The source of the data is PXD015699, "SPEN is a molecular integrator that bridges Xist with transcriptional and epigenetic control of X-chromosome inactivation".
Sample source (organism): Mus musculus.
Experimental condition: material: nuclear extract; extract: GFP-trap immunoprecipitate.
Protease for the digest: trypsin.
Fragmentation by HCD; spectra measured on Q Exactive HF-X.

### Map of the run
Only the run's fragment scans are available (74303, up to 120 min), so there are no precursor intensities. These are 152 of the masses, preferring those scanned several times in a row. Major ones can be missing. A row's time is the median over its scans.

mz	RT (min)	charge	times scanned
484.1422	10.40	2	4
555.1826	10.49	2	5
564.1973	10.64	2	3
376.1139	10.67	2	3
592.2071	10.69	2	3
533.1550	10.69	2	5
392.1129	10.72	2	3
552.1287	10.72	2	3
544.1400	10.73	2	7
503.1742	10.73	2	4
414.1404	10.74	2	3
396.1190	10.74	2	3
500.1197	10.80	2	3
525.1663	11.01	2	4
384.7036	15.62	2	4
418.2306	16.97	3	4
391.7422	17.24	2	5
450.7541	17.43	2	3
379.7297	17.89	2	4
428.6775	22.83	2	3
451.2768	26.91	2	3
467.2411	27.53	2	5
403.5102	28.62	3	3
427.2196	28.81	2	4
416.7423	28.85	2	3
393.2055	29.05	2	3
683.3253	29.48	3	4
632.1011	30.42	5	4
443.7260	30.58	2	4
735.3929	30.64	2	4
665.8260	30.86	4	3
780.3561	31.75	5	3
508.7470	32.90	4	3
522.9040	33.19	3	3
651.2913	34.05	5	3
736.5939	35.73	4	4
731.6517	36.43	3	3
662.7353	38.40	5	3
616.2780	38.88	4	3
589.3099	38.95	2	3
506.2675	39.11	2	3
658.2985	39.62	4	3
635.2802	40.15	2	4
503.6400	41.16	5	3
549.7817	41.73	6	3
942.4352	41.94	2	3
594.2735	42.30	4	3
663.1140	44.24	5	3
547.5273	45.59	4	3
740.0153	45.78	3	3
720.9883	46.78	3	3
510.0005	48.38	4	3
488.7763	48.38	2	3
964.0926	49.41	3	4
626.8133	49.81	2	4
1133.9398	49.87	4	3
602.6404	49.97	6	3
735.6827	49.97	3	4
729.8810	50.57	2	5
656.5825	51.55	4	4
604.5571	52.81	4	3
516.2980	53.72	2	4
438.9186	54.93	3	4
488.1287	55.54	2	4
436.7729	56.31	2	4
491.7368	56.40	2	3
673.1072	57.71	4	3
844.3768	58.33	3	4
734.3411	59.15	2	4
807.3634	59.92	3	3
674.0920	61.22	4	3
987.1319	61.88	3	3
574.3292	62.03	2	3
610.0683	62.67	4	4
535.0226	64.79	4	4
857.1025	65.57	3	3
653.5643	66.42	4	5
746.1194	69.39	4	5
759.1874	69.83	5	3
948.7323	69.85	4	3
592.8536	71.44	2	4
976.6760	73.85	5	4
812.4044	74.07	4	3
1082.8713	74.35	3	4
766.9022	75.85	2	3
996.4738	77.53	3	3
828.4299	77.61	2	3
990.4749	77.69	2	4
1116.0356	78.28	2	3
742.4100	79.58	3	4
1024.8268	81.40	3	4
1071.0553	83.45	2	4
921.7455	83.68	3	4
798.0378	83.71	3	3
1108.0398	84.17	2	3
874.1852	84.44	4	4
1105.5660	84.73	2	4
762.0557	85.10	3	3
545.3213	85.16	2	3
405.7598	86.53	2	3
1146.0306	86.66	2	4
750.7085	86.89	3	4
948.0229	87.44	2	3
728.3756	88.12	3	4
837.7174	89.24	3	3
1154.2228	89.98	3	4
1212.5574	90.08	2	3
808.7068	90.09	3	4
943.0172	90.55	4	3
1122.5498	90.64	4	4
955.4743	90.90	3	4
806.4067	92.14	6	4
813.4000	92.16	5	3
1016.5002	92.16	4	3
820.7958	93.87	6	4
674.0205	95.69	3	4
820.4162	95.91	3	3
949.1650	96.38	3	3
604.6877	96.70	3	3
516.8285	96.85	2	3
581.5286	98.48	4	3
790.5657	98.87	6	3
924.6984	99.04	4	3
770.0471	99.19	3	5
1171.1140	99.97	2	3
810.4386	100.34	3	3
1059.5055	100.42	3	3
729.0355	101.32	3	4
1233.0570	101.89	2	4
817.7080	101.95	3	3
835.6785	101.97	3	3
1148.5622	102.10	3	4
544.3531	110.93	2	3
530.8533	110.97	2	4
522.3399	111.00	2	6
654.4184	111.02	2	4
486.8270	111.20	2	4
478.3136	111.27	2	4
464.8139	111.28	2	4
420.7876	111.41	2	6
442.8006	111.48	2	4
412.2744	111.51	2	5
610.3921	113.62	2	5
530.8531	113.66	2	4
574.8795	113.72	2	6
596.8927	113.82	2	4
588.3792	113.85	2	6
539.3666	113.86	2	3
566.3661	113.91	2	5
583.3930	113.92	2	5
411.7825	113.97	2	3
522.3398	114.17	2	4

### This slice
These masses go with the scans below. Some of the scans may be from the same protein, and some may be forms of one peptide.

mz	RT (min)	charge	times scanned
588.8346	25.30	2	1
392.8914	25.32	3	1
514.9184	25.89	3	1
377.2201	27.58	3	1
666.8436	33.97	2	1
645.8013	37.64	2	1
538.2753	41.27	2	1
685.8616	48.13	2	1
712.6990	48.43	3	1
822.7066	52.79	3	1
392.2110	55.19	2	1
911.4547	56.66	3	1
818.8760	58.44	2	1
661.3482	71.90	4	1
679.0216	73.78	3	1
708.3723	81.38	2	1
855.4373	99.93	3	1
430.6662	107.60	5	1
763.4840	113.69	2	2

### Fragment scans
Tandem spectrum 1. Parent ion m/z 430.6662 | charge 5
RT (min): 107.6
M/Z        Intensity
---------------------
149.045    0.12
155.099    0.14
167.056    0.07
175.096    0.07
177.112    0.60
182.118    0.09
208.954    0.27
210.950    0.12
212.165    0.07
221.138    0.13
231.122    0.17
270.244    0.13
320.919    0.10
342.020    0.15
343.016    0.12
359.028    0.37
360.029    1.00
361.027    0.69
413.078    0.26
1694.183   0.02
Shortlist: no reliable match

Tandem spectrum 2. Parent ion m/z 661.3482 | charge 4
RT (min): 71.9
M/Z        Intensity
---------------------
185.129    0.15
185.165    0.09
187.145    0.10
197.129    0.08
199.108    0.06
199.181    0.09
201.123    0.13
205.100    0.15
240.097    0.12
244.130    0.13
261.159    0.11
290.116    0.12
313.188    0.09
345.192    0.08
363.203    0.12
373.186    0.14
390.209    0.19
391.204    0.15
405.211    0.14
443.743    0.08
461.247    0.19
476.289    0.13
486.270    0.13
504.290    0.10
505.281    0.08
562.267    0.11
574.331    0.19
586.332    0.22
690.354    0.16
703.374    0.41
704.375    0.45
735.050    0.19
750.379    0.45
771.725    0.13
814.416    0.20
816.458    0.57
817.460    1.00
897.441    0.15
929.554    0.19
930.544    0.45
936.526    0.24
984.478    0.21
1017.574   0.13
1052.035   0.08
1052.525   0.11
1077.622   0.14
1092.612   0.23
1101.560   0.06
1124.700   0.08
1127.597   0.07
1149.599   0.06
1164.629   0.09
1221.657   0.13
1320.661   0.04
Shortlist: {"ALQQVAVQLRDELGHSFPANSFSK": 0.90}
Source protein: CDK5 regulatory subunit-associated protein 2 (Cdk5rap2, Q8K389)
Marked peaks: 750.379 = y(7), 984.478 = y(9), 185.129 = b(2), 897.441 = y(8), 363.203 = y(3)-H2O, 313.188 = b(3), 1052.035 = y(19) 2+, 1101.560 = y(20) 2+

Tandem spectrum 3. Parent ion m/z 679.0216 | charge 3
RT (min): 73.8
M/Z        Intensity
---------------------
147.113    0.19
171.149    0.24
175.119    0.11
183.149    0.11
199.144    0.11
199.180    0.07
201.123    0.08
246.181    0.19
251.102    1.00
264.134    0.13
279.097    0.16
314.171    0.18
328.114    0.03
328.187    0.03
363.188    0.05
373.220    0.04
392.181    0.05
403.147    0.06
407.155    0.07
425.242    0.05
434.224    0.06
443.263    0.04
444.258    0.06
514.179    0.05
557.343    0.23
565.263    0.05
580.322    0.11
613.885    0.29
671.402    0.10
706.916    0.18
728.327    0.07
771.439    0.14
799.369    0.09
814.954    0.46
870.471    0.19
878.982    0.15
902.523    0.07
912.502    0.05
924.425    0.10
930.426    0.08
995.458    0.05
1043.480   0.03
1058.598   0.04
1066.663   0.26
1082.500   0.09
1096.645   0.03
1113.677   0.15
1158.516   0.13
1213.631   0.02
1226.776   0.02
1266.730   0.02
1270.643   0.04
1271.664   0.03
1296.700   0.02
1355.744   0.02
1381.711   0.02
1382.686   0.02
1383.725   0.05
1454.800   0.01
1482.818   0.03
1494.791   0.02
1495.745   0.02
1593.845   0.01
Shortlist: {"DYQSEADLPIRSPFGIVK": 0.99}
Source protein: Zinc finger protein 638 (Znf638, Q61464)
Marked peaks: 251.102 = a(2), 814.954 = y(15) 2+, 613.885 = y(11) 2+, 557.343 = y(10) 2+, 147.113 = y(1), 870.471 = y(16)-NH3 2+, 246.181 = y(2), 706.916 = y(13) 2+, 279.097 = b(2), 1113.677 = y(10), 878.982 = y(16) 2+, 771.439 = y(14) 2+, 671.402 = y(12) 2+, 407.155 = b(3), 403.147 = internal SEAD, 1096.645 = y(10)-NH3
Looks chimeric with: VVDLMAYMASKE, charge 2, m/z 678.83; its peaks: 199.144 = b(2), 314.171 = b(3), 363.188 = y(3), 434.224 = y(4), 565.263 = y(5), 728.327 = y(6), 799.369 = y(7), 1158.516 = y(10)

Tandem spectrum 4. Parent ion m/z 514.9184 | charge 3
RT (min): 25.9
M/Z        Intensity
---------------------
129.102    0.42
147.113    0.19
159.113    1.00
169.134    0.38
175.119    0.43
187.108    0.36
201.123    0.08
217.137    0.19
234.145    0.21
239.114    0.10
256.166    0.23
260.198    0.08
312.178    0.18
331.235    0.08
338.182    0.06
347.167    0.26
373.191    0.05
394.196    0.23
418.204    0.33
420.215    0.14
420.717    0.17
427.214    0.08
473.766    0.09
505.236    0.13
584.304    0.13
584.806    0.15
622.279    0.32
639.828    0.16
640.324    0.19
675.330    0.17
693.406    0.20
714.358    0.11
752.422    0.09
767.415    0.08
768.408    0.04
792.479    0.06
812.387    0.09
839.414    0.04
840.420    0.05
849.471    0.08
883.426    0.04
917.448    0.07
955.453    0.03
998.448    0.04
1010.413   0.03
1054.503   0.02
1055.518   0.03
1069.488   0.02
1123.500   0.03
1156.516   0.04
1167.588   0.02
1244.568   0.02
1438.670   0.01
Shortlist: {"SVISSADAHGGPTESK": 0.99}
Source protein: Zinc finger protein 638 (Znf638, Q61464)
Marked peaks: 159.113 = a(2), 129.102 = y(1)-H2O, 187.108 = b(2), 622.279 = y(13) 2+, 234.145 = y(2), 147.113 = y(1), 675.330 = y(7), 812.387 = y(8), 883.426 = y(9), 1156.516 = y(12), 998.448 = y(10), 1069.488 = y(11), 1438.670 = y(15)-NH3

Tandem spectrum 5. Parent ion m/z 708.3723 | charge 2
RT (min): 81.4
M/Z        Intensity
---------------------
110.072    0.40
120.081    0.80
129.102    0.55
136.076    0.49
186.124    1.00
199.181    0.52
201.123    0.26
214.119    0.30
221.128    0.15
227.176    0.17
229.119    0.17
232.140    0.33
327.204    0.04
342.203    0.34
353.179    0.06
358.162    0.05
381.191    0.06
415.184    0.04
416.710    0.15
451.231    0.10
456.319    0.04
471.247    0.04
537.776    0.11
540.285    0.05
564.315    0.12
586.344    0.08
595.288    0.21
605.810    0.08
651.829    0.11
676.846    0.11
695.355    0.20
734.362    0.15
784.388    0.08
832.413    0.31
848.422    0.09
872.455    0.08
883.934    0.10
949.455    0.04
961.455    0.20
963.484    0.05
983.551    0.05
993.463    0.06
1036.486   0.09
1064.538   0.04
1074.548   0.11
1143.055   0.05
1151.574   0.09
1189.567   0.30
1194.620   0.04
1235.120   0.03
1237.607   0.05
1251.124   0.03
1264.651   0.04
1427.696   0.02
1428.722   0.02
Shortlist: {"LIDLEHMLFER": 0.99}
Source protein: E3 ubiquitin-protein ligase RNF168 (Rnf168, Q80XJ2)
Marked peaks: 120.081 = F immonium, 199.181 = a(2), 110.072 = H immonium, 342.203 = b(3), 832.413 = y(6), 1189.567 = y(9), 201.123 = internal ID-CO, 595.288 = y(9) 2+, 695.355 = y(5), 961.455 = y(7), 227.176 = b(2), 229.119 = internal ID, 416.710 = y(6) 2+, 564.315 = y(4), 1074.548 = y(8), 651.829 = y(10) 2+, 537.776 = y(8) 2+, 451.231 = y(3), 358.162 = internal DLE, 471.247 = internal IDLE

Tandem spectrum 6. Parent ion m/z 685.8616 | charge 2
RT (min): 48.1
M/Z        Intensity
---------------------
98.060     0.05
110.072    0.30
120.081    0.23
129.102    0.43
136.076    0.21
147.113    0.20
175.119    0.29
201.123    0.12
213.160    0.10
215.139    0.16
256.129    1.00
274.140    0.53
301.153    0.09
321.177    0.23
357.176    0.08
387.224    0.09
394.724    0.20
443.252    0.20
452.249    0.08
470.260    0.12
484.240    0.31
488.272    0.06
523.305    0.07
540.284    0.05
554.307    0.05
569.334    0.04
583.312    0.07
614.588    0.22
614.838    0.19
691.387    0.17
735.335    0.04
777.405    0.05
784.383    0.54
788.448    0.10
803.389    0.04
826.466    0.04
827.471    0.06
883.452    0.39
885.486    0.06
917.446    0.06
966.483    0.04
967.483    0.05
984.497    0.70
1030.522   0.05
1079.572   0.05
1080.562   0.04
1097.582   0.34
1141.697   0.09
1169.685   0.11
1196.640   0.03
Shortlist: {"SSVLTVSNVYSSK": 0.99}
Source protein: Zinc finger protein 638 (Znf638, Q61464)
Marked peaks: 256.129 = b(3)-H2O, 984.497 = y(9), 784.383 = y(7), 274.140 = b(3), 129.102 = y(1)-H2O, 883.452 = y(8), 1097.582 = y(10), 484.240 = y(4), 321.177 = y(3), 136.076 = Y immonium, 147.113 = y(1), 215.139 = internal LT, 470.260 = b(5)-H2O, 201.123 = internal TV, 213.160 = internal VL, 387.224 = b(4), 301.153 = internal VSN, 583.312 = y(5), 488.272 = b(5), 967.483 = y(9)-NH3, 1079.572 = y(10)-H2O, 569.334 = b(6)-H2O, 966.483 = y(9)-H2O, 1080.562 = y(10)-NH3

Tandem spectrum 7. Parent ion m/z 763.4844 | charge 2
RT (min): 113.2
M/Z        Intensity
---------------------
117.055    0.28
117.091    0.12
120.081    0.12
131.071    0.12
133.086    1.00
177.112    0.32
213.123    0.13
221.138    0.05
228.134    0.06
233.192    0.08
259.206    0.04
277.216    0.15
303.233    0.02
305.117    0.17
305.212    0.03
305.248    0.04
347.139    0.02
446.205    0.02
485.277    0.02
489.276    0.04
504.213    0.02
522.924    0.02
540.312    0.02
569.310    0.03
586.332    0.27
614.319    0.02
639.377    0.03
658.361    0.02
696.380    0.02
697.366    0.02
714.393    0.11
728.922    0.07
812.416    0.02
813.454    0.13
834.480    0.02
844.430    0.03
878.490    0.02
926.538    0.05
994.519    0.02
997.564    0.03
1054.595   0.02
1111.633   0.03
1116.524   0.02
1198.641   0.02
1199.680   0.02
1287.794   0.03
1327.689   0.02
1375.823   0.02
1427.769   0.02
Shortlist: unassigned

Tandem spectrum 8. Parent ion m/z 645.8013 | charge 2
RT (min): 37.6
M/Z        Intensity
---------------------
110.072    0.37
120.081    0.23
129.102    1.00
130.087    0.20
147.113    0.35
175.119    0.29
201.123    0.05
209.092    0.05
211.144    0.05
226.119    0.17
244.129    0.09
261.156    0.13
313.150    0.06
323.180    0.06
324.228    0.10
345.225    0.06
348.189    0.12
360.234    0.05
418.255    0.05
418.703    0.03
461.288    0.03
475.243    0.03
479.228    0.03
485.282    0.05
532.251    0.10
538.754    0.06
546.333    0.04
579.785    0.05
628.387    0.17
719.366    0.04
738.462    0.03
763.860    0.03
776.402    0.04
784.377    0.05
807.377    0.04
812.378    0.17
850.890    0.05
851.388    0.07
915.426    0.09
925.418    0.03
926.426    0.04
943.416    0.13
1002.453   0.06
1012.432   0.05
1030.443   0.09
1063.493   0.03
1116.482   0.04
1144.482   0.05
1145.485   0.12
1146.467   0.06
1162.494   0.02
Shortlist: {"VDRYMFMSNK": 0.99}
Source protein: Zinc finger protein 638 (Znf638, Q61464)
Marked peaks: 129.102 = y(1)-H2O, 147.113 = y(1), 120.081 = F immonium, 130.087 = y(1)-NH3, 812.378 = b(6), 261.156 = y(2), 943.416 = b(7), 348.189 = y(3), 915.426 = a(7), 1030.443 = b(8), 244.129 = y(2)-NH3, 1002.453 = a(8), 538.754 = y(8) 2+, 1144.482 = b(9), 784.377 = a(6), 1012.432 = b(8)-H2O, 479.228 = y(4)

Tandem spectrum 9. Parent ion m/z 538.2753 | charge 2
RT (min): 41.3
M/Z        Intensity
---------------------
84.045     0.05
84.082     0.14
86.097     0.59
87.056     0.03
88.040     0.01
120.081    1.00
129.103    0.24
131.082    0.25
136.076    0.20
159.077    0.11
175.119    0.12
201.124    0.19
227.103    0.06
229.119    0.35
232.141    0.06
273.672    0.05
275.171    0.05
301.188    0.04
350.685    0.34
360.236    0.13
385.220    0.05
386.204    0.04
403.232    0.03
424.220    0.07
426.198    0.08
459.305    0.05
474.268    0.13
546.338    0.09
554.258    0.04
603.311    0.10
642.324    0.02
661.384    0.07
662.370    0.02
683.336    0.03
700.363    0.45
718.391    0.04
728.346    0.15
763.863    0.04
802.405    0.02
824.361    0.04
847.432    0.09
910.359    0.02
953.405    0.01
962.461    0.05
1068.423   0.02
Shortlist: {"LDFPEAQQK": 0.99}
Source protein: Zinc finger protein 638 (Znf638, Q61464)
Marked peaks: 120.081 = F immonium, 86.097 = L/I immonium, 700.363 = y(6), 229.119 = b(2), 350.685 = y(6) 2+, 129.103 = y(1)-H2O, 201.124 = a(2), 84.082 = K-NH3 immonium, 474.268 = y(4), 603.311 = y(5), 847.432 = y(7), 426.198 = internal PEAQ, 424.220 = y(7) 2+, 227.103 = internal PE, 84.045 = E-H2O immonium, 275.171 = y(2), 962.461 = y(8), 385.220 = y(3)-H2O, 554.258 = internal PEAQQ, 386.204 = y(3)-NH3, 683.336 = y(6)-NH3, 403.232 = y(3), 88.040 = D immonium

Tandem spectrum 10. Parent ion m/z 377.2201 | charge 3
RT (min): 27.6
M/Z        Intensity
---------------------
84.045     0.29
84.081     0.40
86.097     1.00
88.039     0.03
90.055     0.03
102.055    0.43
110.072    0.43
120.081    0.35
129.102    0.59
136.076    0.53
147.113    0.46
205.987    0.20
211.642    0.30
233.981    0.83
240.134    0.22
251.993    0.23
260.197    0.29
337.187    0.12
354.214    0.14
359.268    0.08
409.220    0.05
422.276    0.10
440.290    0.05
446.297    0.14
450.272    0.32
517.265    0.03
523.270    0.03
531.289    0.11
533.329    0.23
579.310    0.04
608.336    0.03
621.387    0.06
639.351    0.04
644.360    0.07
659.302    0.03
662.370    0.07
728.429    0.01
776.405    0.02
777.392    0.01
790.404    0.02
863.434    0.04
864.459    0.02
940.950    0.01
Shortlist: {"EKPIESSVIK": 0.99}
Source protein: Zinc finger protein 638 (Znf638, Q61464)
Marked peaks: 86.097 = L/I immonium, 129.102 = y(1)-H2O, 147.113 = y(1), 102.055 = a(1), 84.081 = K-NH3 immonium, 450.272 = b(4)-H2O, 84.045 = E-H2O immonium, 260.197 = y(2), 533.329 = y(5), 240.134 = b(2)-H2O, 446.297 = y(4), 337.187 = b(3)-H2O, 359.268 = y(3), 644.360 = y(6)-H2O, 662.370 = y(6), 579.310 = b(5)-H2O

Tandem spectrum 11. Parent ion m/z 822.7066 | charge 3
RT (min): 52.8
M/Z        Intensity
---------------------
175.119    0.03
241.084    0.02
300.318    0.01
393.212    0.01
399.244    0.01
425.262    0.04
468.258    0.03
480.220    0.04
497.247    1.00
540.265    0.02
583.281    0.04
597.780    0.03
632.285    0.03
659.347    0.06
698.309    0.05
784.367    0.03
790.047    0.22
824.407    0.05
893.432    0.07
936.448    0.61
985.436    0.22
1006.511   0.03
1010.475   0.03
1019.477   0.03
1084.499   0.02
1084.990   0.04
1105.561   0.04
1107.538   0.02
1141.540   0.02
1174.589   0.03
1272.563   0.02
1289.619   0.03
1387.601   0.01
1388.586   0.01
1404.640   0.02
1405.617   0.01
Shortlist: {"RGAPDPRVDDDS[+79.9663]LGEFPVSNSR": 0.90}
Source protein: Zinc finger protein ubi-d4 (Dpf2, Q61103)
Marked peaks: 497.247 = b(5), 936.448 = y(17)-H3PO4 2+, 790.047 = precursor-H3PO4 3+, 985.436 = y(17) 2+, 659.347 = y(6), 698.309 = internal PRVDDD, 583.281 = internal PRVDD, 480.220 = b(5)-NH3, 1105.561 = y(10), 468.258 = internal DPRV, 175.119 = y(1), 632.285 = b(12)-H3PO4 2+, 1174.589 = y(11)-H3PO4, 597.780 = b(11) 2+, 1289.619 = y(12)-H3PO4, 1272.563 = y(11), 540.265 = b(10) 2+, 1404.640 = y(13)-H3PO4, 1387.601 = y(12)

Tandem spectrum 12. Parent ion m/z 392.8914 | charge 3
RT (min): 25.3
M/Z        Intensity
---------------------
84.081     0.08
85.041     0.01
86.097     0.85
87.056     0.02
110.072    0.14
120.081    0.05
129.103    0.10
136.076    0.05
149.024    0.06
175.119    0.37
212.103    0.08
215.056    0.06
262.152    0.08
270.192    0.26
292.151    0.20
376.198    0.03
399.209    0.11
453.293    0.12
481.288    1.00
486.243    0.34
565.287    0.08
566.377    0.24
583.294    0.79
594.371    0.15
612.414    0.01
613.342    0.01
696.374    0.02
Shortlist: {"RLPNLPSHSR": 0.99}
Source protein: Zinc finger protein 638 (Znf638, Q61464)
Marked peaks: 481.288 = b(4), 86.097 = L/I immonium, 583.294 = y(5), 175.119 = y(1), 486.243 = y(4), 270.192 = b(2), 566.377 = a(5), 292.151 = y(5) 2+, 594.371 = b(5), 110.072 = H immonium, 453.293 = a(4), 399.209 = y(3), 262.152 = y(2), 212.103 = internal PN, 565.287 = y(5)-H2O, 87.056 = N immonium, 696.374 = y(6)

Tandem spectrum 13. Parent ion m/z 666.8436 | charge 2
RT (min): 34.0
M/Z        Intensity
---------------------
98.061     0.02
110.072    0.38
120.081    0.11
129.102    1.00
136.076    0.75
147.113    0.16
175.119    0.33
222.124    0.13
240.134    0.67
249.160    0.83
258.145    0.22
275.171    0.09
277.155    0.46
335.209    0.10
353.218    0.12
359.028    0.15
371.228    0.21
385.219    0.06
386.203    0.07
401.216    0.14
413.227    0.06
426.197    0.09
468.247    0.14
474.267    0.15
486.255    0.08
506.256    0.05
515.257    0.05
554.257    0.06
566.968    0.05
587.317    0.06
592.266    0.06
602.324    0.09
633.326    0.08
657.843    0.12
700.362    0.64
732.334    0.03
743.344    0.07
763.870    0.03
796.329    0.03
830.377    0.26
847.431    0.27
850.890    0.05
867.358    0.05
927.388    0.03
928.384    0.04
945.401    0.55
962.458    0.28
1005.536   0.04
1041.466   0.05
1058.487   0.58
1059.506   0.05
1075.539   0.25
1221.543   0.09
Compared with scan 9, the neutral mass is about 257.14 Da heavier. The peaks in common include that scan's y(2), y(4), y(6), y(7) and y(8). Moved by the same mass: that scan's b(2) to 486.255 (b(4) here).
Shortlist: {"EKLDFPEAQQK": 0.99}
Source protein: Zinc finger protein 638 (Znf638, Q61464)
Marked peaks: 129.102 = y(1)-H2O, 240.134 = b(2)-H2O, 700.362 = y(6), 962.458 = y(8), 847.431 = y(7), 1075.539 = y(9), 258.145 = b(2), 371.228 = b(3), 147.113 = y(1), 474.267 = y(4), 468.247 = b(4)-H2O, 353.218 = b(3)-H2O, 657.843 = precursor-H2O 2+, 120.081 = F immonium, 602.324 = y(10) 2+, 426.197 = internal PEAQ, 275.171 = y(2), 633.326 = b(5), 486.255 = b(4), 386.203 = y(3)-NH3, 385.219 = y(3)-H2O, 554.257 = internal PEAQQ

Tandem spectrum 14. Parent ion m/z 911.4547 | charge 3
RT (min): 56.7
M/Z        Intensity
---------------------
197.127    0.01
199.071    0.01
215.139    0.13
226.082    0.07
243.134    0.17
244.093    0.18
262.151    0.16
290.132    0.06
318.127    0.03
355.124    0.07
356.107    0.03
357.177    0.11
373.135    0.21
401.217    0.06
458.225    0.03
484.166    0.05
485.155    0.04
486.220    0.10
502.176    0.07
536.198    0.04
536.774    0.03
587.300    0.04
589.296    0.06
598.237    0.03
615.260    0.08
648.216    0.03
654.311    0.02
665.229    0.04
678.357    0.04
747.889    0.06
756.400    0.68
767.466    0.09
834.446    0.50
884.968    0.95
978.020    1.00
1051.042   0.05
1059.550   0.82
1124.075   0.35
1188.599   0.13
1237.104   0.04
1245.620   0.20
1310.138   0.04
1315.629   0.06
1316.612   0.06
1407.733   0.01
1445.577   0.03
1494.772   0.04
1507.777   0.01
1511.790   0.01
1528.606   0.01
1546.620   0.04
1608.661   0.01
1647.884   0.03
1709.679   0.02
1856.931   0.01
Shortlist: {"IENEEYSVTGVPQLTGGNRVPTESR": 0.99}
Source protein: E3 ubiquitin-protein ligase RNF168 (Rnf168, Q80XJ2)
Marked peaks: 978.020 = y(19) 2+, 884.968 = y(17) 2+, 1059.550 = y(20) 2+, 756.400 = y(14) 2+, 834.446 = y(16) 2+, 1124.075 = y(21) 2+, 373.135 = internal ENE, 1245.620 = y(23) 2+, 244.093 = internal EN, 243.134 = b(2), 262.151 = y(2), 215.139 = a(2), 1188.599 = y(22) 2+, 357.177 = b(3), 486.220 = b(4), 615.260 = b(5), 226.082 = internal EN-H2O, 355.124 = internal ENE-H2O, 502.176 = internal ENEE, 747.889 = y(14)-NH3 2+, 589.296 = y(5), 1051.042 = y(20)-NH3 2+, 1310.138 = y(24) 2+, 1494.772 = y(14)-NH3, 1237.104 = y(23)-NH3 2+, 536.198 = internal NEEY, 587.300 = y(11) 2+, 598.237 = b(5)-NH3, 318.127 = internal TES, 458.225 = a(4), 536.774 = y(10) 2+, 197.127 = internal VP, 1511.790 = y(14)

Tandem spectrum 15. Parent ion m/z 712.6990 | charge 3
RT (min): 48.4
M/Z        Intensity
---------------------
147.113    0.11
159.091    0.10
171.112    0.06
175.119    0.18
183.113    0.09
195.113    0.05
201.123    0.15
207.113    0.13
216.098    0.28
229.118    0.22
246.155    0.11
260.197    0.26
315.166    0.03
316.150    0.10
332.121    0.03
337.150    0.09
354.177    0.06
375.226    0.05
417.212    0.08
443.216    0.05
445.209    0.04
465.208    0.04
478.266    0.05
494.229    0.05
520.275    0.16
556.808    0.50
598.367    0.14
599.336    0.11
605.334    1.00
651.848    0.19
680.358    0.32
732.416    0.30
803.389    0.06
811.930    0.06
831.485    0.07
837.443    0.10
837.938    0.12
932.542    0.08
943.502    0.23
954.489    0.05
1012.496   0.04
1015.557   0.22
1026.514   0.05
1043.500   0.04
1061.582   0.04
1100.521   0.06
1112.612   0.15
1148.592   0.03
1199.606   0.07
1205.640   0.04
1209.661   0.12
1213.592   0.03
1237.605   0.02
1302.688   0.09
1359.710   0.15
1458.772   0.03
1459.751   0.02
Shortlist: {"LDSFSQVGPGSETVTQKDLK": 0.99}
Source protein: Zinc finger protein 638 (Znf638, Q61464)
Marked peaks: 680.358 = y(13) 2+, 260.197 = y(2), 229.118 = b(2), 651.848 = y(12) 2+, 201.123 = a(2), 1359.710 = y(13), 837.938 = y(16) 2+ iso1, 147.113 = y(1), 837.443 = y(16) 2+, 316.150 = b(3), 1302.688 = y(12), 932.542 = y(8), 831.485 = y(7), 954.489 = y(18) 2+, 375.226 = y(3), 1061.582 = y(9), 1205.640 = y(11), 445.209 = b(4)-H2O, 315.166 = internal SQV, 1458.772 = y(14)

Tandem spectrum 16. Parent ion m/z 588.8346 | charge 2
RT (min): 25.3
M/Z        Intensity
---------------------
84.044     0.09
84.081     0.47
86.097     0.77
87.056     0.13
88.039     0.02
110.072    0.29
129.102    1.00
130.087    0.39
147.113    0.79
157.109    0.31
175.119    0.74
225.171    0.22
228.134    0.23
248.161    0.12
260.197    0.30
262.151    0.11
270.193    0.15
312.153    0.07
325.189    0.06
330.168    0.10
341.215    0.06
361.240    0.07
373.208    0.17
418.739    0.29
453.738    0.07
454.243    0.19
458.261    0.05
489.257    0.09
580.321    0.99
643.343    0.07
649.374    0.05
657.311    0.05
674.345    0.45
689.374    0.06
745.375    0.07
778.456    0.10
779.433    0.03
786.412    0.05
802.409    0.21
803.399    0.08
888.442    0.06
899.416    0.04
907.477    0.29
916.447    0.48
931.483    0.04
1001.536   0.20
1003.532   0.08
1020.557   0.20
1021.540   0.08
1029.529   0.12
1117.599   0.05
Same neutral mass as scan 12, in a different charge state and at about the same time. The peaks in common include that scan's b(2), y(1) and y(2).
Shortlist: {"RLPNLPSHSR": 0.98}
Source protein: Zinc finger protein 638 (Znf638, Q61464)
Marked peaks: 580.321 = precursor-NH3 2+, 86.097 = L/I immonium, 175.119 = y(1), 157.109 = y(1)-H2O, 907.477 = y(8), 110.072 = H immonium, 1020.557 = y(9), 454.243 = y(8) 2+, 270.193 = b(2), 87.056 = N immonium, 262.151 = y(2), 778.456 = b(7), 1003.532 = y(9)-NH3, 325.189 = internal LPN, 458.261 = b(8) 2+
Looks chimeric with: RSTTLDAGNIK, charge 2, m/z 588.32; its peaks: 147.113 = y(1), 260.197 = y(2), 674.345 = b(6), 802.409 = b(8), 916.447 = b(9), 1029.529 = b(10)

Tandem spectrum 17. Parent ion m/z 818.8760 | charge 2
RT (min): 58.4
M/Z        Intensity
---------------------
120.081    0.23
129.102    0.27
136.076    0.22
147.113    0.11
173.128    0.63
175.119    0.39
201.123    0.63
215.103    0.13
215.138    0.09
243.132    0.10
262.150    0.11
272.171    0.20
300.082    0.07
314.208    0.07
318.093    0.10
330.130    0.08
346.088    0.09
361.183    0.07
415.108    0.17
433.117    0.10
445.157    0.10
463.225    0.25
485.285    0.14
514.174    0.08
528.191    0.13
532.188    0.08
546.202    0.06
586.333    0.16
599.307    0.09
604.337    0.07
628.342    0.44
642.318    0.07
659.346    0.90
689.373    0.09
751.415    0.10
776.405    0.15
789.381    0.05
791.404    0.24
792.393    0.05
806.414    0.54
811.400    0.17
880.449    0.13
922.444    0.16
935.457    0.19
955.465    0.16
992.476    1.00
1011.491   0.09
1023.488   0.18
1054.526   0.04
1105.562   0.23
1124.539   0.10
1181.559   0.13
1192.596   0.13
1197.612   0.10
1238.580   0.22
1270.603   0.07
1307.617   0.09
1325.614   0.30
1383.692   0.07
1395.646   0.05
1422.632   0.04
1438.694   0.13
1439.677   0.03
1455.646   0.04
Relative to scan 11, the neutral mass is about 829.36 Da lighter. Shared peaks include that scan's y(1), y(6) and y(10).
Shortlist: {"VDDDSLGEFPVSNSR": 0.99}
Source protein: Zinc finger protein ubi-d4 (Dpf2, Q61103)
Marked peaks: 992.476 = y(9), 659.346 = y(6), 173.128 = internal SL-CO, 201.123 = internal SL, 806.414 = y(7), 175.119 = y(1), 463.225 = y(4), 1105.562 = y(10), 120.081 = F immonium, 935.457 = y(8), 215.103 = b(2), 1192.596 = y(11), 262.150 = y(2), 433.117 = internal DDDS, 445.157 = b(4), 318.093 = internal DDS, 1307.617 = y(12), 346.088 = internal DDD, 330.130 = b(3), 532.188 = b(5), 514.174 = b(5)-H2O, 642.318 = y(6)-NH3, 300.082 = internal DDS-H2O, 789.381 = y(7)-NH3, 1422.632 = y(13)

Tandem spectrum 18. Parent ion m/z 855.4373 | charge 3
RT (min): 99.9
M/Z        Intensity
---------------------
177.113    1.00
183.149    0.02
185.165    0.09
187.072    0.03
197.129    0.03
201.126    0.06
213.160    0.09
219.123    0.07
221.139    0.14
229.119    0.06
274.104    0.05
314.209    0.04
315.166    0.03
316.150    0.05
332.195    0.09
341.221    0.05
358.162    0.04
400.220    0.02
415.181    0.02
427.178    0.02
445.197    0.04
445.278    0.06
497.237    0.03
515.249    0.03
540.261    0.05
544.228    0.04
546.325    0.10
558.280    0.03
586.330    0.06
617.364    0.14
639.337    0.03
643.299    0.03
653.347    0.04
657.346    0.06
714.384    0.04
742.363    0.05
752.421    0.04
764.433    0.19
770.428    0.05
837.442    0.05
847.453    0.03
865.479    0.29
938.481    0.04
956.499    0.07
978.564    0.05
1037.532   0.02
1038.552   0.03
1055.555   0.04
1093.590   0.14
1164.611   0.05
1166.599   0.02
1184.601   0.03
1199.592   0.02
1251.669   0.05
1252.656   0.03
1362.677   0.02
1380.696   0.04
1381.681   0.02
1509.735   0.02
Shortlist: {"LVTVDEIGEVEESADITFATLNAK": 0.99}
Source protein: Zinc finger protein 638 (Znf638, Q61464)
Marked peaks: 865.479 = y(8), 764.433 = y(7), 617.364 = y(6), 1093.590 = y(10), 546.325 = y(5), 185.165 = a(2), 213.160 = b(2), 332.195 = y(3), 956.499 = b(9), 229.119 = internal EV, 445.278 = y(4), 201.126 = y(2)-NH3, 657.346 = b(6), 1251.669 = y(12), 978.564 = y(9), 770.428 = b(7), 1164.611 = y(11), 274.104 = internal SAD, 316.150 = internal TVD, 1055.555 = b(10), 358.162 = internal DEI, 938.481 = b(9)-H2O, 1380.696 = y(13), 752.421 = b(7)-H2O, 314.209 = b(3), 445.197 = internal TVDE, 187.072 = internal GE, 639.337 = b(6)-H2O, 315.166 = y(3)-NH3, 1184.601 = b(11), 415.181 = internal DEIG, 1509.735 = y(14), 1166.599 = b(11)-H2O, 1362.677 = y(13)-H2O, 400.220 = internal ATLN

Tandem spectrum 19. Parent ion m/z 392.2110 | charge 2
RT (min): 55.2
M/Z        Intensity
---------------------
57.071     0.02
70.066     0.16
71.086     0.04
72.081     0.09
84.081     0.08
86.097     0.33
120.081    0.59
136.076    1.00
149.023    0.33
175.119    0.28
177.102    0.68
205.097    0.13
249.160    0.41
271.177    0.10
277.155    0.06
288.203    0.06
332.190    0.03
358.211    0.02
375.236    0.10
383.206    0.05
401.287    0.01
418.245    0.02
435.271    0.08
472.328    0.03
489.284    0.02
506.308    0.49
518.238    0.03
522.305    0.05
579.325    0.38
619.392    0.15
Shortlist: {"GFGFSLR": 0.75, "GFGFSIR": 0.20}
Source protein: Membrane-associated guanylate kinase, WW and PDZ domain-containing protein 1 (Magi1, Q6RHR9) (or a close relative)
Marked peaks, assuming the first: 177.102 = a(2), 120.081 = F immonium, 579.325 = y(5), 86.097 = L/I immonium, 175.119 = y(1), 205.097 = b(2), 375.236 = y(3), 271.177 = y(2)-NH3, 288.203 = y(2), 522.305 = y(4), 383.206 = precursor-H2O 2+, 358.211 = y(3)-NH3

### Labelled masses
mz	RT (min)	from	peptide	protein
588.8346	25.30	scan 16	RLPNLPSHSR	Znf638
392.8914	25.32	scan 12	RLPNLPSHSR	Znf638
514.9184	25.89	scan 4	SVISSADAHGGPTESK	Znf638
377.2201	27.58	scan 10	EKPIESSVIK	Znf638
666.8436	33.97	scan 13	EKLDFPEAQQK	Znf638
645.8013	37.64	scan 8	VDRYMFMSNK	Znf638
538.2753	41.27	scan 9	LDFPEAQQK	Znf638
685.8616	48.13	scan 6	SSVLTVSNVYSSK	Znf638
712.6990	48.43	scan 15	LDSFSQVGPGSETVTQKDLK	Znf638
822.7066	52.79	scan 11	RGAPDPRVDDDS[+79.9663]LGEFPVSNSR	Dpf2
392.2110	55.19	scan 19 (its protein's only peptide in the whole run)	GFGFSLR (I or L uncertain)	Magi1 (or a close relative) (rests on one peptide)
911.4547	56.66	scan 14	IENEEYSVTGVPQLTGGNRVPTESR	Rnf168
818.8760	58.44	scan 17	VDDDSLGEFPVSNSR	Dpf2
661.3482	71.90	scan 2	ALQQVAVQLRDELGHSFPANSFSK	Cdk5rap2
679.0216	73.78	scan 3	DYQSEADLPIRSPFGIVK	Znf638
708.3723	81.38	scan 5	LIDLEHMLFER	Rnf168
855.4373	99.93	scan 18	LVTVDEIGEVEESADITFATLNAK	Znf638
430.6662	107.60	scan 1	unlabelled	-
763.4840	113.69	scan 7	unlabelled	-

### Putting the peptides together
- Scans 3, 4, 6, 8, 9, 10, 12, 13, 15, 16 and 18: 10 peptides of Zinc finger protein 638 (Znf638, Q61464). These scans cover residues 85-95, 185-194, 353-368, 370-387, 1031-1040, 1350-1359, 1378-1390, 1673-1696 and 1805-1824 of its 1960 residues.
- Scans 5 and 14: 2 peptides of E3 ubiquitin-protein ligase RNF168 (Rnf168, Q80XJ2). These scans cover residues 350-374 and 428-438 of its 565 residues.
- Scans 11 and 17: 2 peptides of Zinc finger protein ubi-d4 (Dpf2, Q61103). These scans cover residues 131-152 of its 391 residues.